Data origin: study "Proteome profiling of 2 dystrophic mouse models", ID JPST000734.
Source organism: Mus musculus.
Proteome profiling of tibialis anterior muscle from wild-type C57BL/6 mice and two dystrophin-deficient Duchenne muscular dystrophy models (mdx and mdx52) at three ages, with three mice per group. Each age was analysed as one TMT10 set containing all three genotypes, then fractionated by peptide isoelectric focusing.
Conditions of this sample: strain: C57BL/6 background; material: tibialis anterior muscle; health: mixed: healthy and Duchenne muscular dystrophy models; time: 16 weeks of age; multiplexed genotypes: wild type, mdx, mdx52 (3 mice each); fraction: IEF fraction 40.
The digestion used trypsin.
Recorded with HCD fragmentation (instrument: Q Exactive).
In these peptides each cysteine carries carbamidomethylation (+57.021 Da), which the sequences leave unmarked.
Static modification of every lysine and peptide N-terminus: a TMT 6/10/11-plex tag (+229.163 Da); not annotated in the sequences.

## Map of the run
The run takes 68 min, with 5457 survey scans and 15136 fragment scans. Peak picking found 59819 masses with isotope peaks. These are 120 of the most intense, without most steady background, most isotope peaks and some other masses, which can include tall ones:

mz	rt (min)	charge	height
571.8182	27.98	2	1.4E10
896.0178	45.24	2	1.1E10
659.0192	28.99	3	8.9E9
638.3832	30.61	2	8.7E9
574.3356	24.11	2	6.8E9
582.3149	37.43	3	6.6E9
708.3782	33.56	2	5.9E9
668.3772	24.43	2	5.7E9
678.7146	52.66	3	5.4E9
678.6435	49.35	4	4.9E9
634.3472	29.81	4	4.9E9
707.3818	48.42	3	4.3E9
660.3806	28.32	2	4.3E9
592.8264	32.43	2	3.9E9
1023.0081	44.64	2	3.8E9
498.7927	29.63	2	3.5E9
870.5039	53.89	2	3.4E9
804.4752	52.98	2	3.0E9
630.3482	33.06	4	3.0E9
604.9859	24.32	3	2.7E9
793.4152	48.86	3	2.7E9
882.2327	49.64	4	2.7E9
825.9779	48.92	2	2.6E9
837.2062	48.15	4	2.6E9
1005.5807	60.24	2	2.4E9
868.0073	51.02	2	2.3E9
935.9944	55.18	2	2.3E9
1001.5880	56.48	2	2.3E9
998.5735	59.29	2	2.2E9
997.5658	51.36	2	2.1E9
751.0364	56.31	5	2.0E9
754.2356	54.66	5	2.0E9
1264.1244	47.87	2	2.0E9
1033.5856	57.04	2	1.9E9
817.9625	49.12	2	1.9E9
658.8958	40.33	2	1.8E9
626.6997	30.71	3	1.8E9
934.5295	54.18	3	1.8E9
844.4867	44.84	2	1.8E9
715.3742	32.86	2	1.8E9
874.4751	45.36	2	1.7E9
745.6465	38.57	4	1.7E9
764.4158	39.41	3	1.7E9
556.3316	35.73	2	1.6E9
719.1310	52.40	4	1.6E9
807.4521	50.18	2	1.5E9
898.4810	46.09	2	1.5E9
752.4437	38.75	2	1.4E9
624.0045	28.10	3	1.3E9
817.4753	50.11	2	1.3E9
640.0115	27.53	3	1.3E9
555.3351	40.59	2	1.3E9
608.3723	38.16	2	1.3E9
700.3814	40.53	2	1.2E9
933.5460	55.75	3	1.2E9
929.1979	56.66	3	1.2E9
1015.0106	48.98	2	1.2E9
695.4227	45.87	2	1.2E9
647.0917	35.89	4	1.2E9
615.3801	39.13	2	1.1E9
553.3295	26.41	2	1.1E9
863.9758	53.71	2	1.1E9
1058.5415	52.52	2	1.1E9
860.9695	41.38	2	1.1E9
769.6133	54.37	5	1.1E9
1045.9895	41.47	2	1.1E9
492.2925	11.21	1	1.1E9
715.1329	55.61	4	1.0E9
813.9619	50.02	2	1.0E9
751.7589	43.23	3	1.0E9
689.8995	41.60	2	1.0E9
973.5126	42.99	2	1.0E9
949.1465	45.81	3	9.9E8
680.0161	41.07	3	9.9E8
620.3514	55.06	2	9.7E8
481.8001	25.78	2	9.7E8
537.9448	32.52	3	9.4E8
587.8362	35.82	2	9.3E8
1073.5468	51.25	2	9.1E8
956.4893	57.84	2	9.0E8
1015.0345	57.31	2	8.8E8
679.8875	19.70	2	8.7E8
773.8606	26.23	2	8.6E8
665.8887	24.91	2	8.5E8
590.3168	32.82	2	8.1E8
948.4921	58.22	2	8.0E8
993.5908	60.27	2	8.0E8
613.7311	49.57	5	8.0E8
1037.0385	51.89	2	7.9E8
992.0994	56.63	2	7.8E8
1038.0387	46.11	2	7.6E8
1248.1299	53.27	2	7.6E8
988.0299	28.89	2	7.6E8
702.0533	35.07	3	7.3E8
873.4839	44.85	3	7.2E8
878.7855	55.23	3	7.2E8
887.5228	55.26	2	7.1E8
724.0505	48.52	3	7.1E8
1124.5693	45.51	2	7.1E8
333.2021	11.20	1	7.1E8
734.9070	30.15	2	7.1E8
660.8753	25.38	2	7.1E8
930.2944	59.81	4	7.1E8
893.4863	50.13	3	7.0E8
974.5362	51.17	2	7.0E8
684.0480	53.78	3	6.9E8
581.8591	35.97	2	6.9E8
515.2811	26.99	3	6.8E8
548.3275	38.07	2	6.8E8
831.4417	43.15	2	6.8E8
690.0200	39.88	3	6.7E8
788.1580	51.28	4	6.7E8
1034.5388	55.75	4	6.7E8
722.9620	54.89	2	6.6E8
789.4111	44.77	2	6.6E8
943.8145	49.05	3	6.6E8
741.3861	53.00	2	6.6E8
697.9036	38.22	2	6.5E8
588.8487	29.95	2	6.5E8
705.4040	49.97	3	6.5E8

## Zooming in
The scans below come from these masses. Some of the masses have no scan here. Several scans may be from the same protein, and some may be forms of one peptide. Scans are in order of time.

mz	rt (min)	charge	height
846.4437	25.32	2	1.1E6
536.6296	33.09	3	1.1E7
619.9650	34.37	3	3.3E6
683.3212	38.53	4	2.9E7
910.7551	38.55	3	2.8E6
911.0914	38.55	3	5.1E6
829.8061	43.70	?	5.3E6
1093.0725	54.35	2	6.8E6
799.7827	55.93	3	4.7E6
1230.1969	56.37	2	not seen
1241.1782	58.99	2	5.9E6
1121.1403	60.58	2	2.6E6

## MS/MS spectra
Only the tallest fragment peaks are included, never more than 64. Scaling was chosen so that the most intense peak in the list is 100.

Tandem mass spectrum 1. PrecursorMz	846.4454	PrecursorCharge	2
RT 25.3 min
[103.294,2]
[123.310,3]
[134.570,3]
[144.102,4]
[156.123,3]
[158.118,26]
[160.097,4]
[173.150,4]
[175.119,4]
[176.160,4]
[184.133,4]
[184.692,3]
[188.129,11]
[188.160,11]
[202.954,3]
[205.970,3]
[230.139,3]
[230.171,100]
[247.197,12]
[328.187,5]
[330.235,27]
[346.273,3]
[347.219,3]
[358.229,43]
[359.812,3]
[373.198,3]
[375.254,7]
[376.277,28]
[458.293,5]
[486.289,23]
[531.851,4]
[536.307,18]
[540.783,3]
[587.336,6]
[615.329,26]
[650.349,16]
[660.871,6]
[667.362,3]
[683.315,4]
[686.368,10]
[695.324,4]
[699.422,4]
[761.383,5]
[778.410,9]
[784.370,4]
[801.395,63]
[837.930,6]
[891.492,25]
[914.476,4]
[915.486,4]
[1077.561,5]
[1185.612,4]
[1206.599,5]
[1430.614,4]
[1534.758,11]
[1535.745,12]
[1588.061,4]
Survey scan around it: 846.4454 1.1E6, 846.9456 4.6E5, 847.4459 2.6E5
Sequence: QQEADIQNCK (confident, 99%)
Peaks accounted for:
230.171: cleaved tag
801.395: b5
358.229: b1
376.277: y1
330.235: a1
615.329: b3
891.492: y5
486.289: b2
536.307: y2
650.349: y3
686.368: b4
778.410: y4
587.336: a3
837.930: prec-NH3++
458.293: a2
1077.561: y7
761.383: y4-NH3
1206.599: y8
915.486: b6 isotope
914.476: b6
784.370: b5-NH3

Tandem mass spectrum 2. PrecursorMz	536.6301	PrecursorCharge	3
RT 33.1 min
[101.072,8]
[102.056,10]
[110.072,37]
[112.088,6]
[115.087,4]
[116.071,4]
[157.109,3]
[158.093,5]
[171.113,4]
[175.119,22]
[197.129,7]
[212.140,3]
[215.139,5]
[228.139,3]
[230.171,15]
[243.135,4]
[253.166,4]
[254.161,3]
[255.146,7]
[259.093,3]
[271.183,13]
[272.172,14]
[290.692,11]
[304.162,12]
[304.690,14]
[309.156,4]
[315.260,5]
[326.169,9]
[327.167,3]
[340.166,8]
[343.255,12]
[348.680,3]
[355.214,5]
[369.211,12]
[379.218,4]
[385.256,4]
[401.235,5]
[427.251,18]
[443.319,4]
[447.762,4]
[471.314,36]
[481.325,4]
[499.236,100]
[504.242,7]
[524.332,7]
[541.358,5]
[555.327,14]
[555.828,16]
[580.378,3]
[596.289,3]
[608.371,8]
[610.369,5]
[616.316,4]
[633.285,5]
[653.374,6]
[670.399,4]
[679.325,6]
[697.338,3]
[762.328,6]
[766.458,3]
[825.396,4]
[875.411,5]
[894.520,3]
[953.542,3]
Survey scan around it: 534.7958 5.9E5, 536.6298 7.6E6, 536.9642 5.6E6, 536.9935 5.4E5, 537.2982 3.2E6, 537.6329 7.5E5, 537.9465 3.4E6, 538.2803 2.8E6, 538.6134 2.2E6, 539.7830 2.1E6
Sequence: D(-h2o)GDPTQIELRPR (possible, 45%) / DGD(-h2o)PTQIELRPR (possible, 45%)
Fragments explained for the leading candidate:
499.236: b3
175.119: y1
555.828: y9++ isotope
230.171: cleaved tag
272.172: y2
555.327: y9++
271.183: y4++
102.056: immonium E
101.072: immonium Q
524.332: y4-NH3
255.146: y2-NH3
112.088: immonium R-NH3
653.374: y5-NH3
679.325: b5-H2O
541.358: y4
158.093: y1-NH3
670.399: y5
309.156: PTQ-H2O internal
825.396: b6
447.762: y7-NH3++
596.289: b4
766.458: y6-NH3
327.167: PTQ internal
894.520: y7-NH3
157.109: y1-H2O
697.338: b5
254.161: y2-H2O

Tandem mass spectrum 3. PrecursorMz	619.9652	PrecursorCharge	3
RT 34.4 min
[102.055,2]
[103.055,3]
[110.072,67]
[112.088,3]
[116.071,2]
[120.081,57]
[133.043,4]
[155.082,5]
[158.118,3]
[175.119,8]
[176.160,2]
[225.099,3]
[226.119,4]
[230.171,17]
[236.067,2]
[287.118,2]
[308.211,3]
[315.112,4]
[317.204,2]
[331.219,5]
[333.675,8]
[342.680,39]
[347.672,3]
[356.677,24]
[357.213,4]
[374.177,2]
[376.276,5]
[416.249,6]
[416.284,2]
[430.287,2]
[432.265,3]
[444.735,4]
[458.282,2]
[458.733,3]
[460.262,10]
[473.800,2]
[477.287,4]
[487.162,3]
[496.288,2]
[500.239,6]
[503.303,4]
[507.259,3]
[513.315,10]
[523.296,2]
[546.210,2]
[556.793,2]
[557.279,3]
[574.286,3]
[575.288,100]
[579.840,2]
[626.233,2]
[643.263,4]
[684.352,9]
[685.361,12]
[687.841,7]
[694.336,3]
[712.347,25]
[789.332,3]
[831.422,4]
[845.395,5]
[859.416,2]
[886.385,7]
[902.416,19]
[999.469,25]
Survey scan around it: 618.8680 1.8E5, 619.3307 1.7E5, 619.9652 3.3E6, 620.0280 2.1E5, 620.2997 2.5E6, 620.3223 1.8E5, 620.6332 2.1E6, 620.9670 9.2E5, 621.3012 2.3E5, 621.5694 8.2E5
Sequence: TEDHFPGCGDRPQL (confident, 99%)
Peaks accounted for:
575.288: b3
110.072: immonium H
120.081: immonium F
712.347: b4
999.469: y9
356.677: b4++
902.416: y8
230.171: cleaved tag
685.361: y6
460.262: b2
513.315: y4
684.352: a4
500.239: y9++
155.082: PG internal
845.395: y7
331.219: b1
831.422: a5
643.263: PGCGDR internal
226.119: PQ internal
357.213: y3
315.112: PGC internal
133.043: immonium C(cam)
694.336: b4-H2O
487.162: PGCGD internal
112.088: immonium R-NH3
347.672: b4-H2O++
432.265: a2
557.279: b3-H2O
102.055: immonium E
496.288: y4-NH3
859.416: b5

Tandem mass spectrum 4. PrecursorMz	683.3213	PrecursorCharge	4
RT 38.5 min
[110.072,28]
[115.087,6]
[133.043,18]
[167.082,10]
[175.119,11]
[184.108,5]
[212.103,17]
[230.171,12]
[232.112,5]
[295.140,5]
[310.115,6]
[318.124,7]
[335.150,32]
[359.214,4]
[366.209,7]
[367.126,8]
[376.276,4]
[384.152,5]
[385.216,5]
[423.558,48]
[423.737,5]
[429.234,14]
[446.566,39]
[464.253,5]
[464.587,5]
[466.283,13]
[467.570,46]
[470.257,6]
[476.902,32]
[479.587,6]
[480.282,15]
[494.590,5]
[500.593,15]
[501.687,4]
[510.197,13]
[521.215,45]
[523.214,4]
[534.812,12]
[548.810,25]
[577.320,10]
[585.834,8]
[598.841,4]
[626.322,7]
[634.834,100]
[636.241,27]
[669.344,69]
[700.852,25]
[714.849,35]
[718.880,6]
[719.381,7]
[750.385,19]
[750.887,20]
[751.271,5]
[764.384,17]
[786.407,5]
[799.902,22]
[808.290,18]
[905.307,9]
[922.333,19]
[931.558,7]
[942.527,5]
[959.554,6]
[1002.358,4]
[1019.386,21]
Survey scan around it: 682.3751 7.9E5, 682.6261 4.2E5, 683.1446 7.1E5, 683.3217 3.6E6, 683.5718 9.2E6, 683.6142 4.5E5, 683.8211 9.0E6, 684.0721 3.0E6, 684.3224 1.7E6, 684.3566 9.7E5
Sequence: ERFPSLHGDCVALPNGDDGECR (confident, 99%)
Peaks accounted for:
634.834: b9++
423.558: b9+++
521.215: y4
714.849: b10++
476.902: b10+++
335.150: y2
110.072: immonium H
636.241: y5
548.810: b7++
799.902: b12++
1019.386: y9
922.333: y8
133.043: immonium C(cam)
808.290: y7
764.384: b11++
212.103: PN internal
480.282: b6++
510.197: y9++
230.171: cleaved tag
175.119: y1
577.320: b8++
905.307: y8-NH3
318.124: y2-NH3
626.322: b9-NH3++
931.558: a6
366.209: b7+++
959.554: b6
310.115: y5-NH3++
751.271: y6
423.737: b5++
184.108: PN-CO internal
384.152: PNGD internal
942.527: b6-NH3
385.216: b8+++
501.687: y9-NH3++
359.214: b1
1002.358: y9-NH3

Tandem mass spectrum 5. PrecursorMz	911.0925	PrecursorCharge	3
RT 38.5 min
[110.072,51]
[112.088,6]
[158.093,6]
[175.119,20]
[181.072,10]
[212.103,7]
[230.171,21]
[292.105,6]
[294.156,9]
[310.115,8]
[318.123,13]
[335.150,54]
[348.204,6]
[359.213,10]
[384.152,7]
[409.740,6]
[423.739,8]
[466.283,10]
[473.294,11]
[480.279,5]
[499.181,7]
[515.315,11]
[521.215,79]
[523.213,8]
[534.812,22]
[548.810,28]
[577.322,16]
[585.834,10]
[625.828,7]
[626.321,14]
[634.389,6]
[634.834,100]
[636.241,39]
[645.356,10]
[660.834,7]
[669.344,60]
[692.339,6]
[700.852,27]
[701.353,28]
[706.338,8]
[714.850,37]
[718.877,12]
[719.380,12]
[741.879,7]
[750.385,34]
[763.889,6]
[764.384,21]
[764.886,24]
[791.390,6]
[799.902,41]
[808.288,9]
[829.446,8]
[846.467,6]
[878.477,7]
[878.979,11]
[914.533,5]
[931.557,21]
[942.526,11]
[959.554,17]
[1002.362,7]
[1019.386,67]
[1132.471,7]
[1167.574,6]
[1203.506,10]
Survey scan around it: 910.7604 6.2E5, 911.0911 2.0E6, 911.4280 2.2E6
Sequence: ERFPSLHGDCVALPNGDDGECR via the M+1 peak (confident, 99%)
Peaks accounted for:
634.834: b9++
521.215: y4
1019.386: y9
335.150: y2
110.072: immonium H
799.902: b12++
636.241: y5
714.850: b10++
548.810: b7++
764.886: b11++ isotope
764.384: b11++
931.557: a6
230.171: cleaved tag
175.119: y1
959.554: b6
577.322: b8++
626.321: b9-NH3++
318.123: y2-NH3
942.526: b6-NH3
515.315: b2
645.356: b3-NH3
1203.506: y11
359.213: b1
808.288: y7
829.446: b5-NH3
423.739: b5++
706.338: b10-NH3++
310.115: HGD internal
499.181: PNGDD internal
384.152: PNGD internal
1132.471: y10
1002.362: y9-NH3
212.103: PN internal
625.828: b9-H2O++
791.390: b12-NH3++
634.389: a3
158.093: y1-NH3
112.088: immonium R-NH3
846.467: b5
480.279: b6++

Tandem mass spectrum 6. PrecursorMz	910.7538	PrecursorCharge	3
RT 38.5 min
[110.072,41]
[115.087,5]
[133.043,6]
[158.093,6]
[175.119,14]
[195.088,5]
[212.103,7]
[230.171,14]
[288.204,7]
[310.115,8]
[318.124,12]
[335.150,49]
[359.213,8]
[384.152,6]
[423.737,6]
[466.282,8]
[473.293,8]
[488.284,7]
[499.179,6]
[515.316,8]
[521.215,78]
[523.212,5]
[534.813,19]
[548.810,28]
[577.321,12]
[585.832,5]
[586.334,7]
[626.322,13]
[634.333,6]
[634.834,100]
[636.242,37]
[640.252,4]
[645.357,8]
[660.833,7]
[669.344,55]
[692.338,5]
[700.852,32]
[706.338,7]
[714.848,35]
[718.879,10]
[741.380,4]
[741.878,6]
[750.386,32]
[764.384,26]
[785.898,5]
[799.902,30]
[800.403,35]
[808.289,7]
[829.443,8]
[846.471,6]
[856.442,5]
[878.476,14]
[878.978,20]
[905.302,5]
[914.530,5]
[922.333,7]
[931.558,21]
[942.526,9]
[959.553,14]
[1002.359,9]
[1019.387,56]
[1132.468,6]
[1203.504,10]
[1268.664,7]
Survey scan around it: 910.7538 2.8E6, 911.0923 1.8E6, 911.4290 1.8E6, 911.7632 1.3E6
Same neutral mass as scan 4, in a different charge state and at about the same time. Recurring here: scan 4's b12++, y1, y2, y4, y5, y7, y8 and y9.
Sequence: ERFPSLHGDCVALPNGDDGECR (probable, 90%)
Peaks accounted for:
634.834: b9++
521.215: y4
1019.387: y9
335.150: y2
110.072: immonium H
636.242: y5
714.848: b10++
800.403: b12++ isotope
799.902: b12++
548.810: b7++
764.384: b11++
931.558: a6
175.119: y1
230.171: cleaved tag
959.553: b6
626.322: b9-NH3++
318.124: y2-NH3
577.321: b8++
1203.504: y11
942.526: b6-NH3
1002.359: y9-NH3
359.213: b1
310.115: HGD internal
645.357: b3-NH3
829.443: b5-NH3
515.316: b2
808.289: y7
212.103: PN internal
1268.664: b9
706.338: b10-NH3++
922.333: y8
423.737: b5++
1132.468: y10
499.179: PNGDD internal
846.471: b5
158.093: y1-NH3
133.043: immonium C(cam)
384.152: PNGD internal
856.442: b13++
905.302: y8-NH3
195.088: HG internal

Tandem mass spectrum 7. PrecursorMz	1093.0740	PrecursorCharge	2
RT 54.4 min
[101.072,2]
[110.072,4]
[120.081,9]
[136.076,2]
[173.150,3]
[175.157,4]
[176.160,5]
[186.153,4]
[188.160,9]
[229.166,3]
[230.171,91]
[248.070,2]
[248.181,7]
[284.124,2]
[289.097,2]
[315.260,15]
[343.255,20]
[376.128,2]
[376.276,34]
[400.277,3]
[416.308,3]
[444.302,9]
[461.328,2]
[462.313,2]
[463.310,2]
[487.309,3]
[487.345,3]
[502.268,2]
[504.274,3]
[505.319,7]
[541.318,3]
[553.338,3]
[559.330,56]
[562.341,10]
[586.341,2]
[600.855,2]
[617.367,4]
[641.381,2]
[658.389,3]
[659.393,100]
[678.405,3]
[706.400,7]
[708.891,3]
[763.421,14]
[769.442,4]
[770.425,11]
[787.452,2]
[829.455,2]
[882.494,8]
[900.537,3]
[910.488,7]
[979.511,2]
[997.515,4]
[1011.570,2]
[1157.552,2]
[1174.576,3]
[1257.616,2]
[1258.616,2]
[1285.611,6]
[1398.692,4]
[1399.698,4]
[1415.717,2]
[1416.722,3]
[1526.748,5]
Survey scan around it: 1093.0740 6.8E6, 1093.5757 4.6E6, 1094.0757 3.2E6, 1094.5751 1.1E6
Sequence: LTDFGFSCQLQPGEK (confident, 99%)
Peaks accounted for:
659.393: y4
230.171: cleaved tag
559.330: b3
376.276: y1
343.255: b1
315.260: a1
763.421: b5
770.425: y5-NH3
562.341: y3
444.302: b2
120.081: immonium F
882.494: a6
706.400: b4
910.488: b6
505.319: y2
1285.611: b9
1526.748: b11
997.515: b7
1399.698: b10 isotope
769.442: y5-H2O
1398.692: b10
678.405: a4
900.537: y6
541.318: b3-H2O
487.309: y2-H2O
416.308: a2
787.452: y5
641.381: y4-H2O
1011.570: y7-NH3
289.097: CQ internal
979.511: b7-H2O
1157.552: b8
284.124: PGE internal
101.072: immonium Q
376.128: SCQ internal
248.070: SC internal
1258.616: a9 isotope
1257.616: a9

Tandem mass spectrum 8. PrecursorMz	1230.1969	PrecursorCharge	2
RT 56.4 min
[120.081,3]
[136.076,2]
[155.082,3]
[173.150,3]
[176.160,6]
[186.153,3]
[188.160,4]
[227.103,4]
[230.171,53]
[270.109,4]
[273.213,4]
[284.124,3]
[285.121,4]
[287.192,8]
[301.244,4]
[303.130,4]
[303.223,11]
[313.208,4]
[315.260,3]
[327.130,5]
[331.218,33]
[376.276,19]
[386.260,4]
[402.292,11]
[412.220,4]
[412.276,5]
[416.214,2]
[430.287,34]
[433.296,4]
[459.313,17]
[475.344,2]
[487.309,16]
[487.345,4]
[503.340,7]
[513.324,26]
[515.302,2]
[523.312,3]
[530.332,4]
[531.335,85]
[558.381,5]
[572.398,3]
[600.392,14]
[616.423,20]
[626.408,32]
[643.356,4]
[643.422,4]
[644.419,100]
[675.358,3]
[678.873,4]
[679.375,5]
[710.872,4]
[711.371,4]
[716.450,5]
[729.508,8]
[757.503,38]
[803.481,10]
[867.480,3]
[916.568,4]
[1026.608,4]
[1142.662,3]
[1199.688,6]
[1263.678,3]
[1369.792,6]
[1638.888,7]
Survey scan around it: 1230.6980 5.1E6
Sequence: TVTLIPGDGIGPEISASVM(ox)K (confident, 99%)
Peaks accounted for:
644.419: b4
531.335: b3
230.171: cleaved tag
757.503: b5
430.287: b2
331.218: b1
626.408: b4-H2O
513.324: b3-H2O
616.423: a4
376.276: y1
459.313: y2-CH4SO
303.223: a1
402.292: a2
803.481: y6-CH4SO
729.508: a5
1638.888: y15-CH4SO
503.340: a3
1369.792: y12-CH4SO
1199.688: y10-CH4SO
327.130: PGDG internal
412.276: b2-H2O
558.381: y3-CH4SO
716.450: y5-CH4SO
1026.608: b8
270.109: PGD internal
227.103: PE internal
916.568: y7-CH4SO
523.312: y2
284.124: GPE internal
155.082: PG internal
867.480: y6
1263.678: y10
1142.662: y9-CH4SO

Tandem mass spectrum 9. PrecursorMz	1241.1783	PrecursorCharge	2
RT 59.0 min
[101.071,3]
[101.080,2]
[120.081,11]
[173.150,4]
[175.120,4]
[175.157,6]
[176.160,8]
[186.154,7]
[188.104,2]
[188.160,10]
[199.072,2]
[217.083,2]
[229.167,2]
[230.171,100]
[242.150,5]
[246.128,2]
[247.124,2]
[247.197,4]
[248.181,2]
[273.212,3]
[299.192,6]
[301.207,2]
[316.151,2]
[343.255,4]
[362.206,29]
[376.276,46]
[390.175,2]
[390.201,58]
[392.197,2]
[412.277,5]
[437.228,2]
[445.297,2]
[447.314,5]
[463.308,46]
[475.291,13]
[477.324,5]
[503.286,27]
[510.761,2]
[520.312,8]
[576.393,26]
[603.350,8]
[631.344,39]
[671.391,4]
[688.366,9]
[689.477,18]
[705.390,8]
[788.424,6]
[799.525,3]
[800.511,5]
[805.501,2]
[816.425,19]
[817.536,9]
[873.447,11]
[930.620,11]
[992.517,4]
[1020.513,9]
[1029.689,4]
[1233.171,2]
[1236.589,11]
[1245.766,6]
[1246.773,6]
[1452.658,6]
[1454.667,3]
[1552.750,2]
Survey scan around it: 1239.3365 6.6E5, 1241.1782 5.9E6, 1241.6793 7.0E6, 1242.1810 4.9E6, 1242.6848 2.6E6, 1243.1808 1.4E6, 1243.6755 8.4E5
Sequence: CLQGQGFTDSEVLQLLSK (confident, 99%)
Peaks accounted for:
230.171: cleaved tag
390.201: b1
463.308: y2
376.276: y1
631.344: b3
362.206: a1
503.286: b2
576.393: y3
816.425: b5
689.477: y4
475.291: a2
120.081: immonium F
873.447: b6
930.620: y6
1236.589: b9
688.366: b4
1020.513: b7
817.536: y5
603.350: a3
788.424: a5
1246.773: y9 isotope
1245.766: y9
1452.658: b11
242.150: LQ internal
800.511: y5-NH3
992.517: a7
1029.689: y7
101.071: immonium Q
799.525: y5-H2O
199.072: TD-H2O internal
217.083: TD internal
445.297: y2-H2O
316.151: SEV internal
390.175: GQGF internal

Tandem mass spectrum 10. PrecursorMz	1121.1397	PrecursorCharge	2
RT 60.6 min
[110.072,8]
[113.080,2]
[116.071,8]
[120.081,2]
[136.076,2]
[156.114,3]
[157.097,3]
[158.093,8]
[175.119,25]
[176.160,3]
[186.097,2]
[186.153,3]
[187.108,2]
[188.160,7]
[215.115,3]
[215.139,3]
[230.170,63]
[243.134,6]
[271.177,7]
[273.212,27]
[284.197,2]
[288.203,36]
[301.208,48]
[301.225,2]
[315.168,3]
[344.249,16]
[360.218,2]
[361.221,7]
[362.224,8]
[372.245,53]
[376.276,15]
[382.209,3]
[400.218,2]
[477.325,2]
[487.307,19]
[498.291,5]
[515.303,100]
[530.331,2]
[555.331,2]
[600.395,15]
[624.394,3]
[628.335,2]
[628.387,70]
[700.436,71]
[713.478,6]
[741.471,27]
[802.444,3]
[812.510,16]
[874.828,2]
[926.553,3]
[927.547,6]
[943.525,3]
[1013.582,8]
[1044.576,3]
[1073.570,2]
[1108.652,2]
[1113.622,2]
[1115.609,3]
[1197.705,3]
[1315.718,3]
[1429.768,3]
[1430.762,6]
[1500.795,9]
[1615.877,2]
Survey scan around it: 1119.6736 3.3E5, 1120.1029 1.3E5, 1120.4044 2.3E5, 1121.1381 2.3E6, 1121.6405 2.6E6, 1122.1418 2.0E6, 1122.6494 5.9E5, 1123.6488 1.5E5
Sequence: AAE(me)LIANSLATAGDGLIELR (probable, 90%)
Peaks accounted for:
515.303: b3
700.436: y6
628.387: b4
230.170: cleaved tag
372.245: b2
301.208: b1
288.203: y2
273.212: a1
741.471: b5
175.119: y1
487.307: a3
344.249: a2
812.510: b6
600.395: a4
1500.795: y15
158.093: y1-NH3
1013.582: b8
271.177: y2-NH3
243.134: IE internal
713.478: a5
926.553: b7
1044.576: y10
215.139: IE-CO internal
1315.718: y13
1115.609: y11
315.168: NSL internal
1429.768: y14
943.525: y9
1197.705: b10
530.331: y4
284.197: GLI internal
400.218: y3-NH3
1108.652: b9-H2O

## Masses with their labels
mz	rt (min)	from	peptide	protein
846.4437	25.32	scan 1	QQEADIQNCK	Golgb1
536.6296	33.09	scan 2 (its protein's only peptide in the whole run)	D(-h2o)GDPTQIELRPR (site uncertain)	Cacna1s (rests on one peptide)
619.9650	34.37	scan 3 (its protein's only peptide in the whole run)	TEDHFPGCGDRPQL	Bloc1s4 (rests on one peptide)
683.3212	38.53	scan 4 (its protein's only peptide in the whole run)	ERFPSLHGDCVALPNGDDGECR	Kng1 (rests on one peptide)
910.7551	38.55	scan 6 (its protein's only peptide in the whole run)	ERFPSLHGDCVALPNGDDGECR	Kng1 (rests on one peptide)
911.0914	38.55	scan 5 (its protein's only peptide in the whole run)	ERFPSLHGDCVALPNGDDGECR via the M+1 peak	Kng1 (rests on one peptide)
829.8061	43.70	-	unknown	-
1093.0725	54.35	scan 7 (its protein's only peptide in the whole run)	LTDFGFSCQLQPGEK	Phkg1 (rests on one peptide)
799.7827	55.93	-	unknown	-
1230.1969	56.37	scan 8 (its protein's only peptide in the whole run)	TVTLIPGDGIGPEISASVM(ox)K	Idh3a (rests on one peptide)
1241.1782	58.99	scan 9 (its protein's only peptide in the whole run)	CLQGQGFTDSEVLQLLSK	Mterf2 (rests on one peptide)
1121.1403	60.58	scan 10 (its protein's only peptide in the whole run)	AAE(me)LIANSLATAGDGLIELR	Phb1 (rests on one peptide)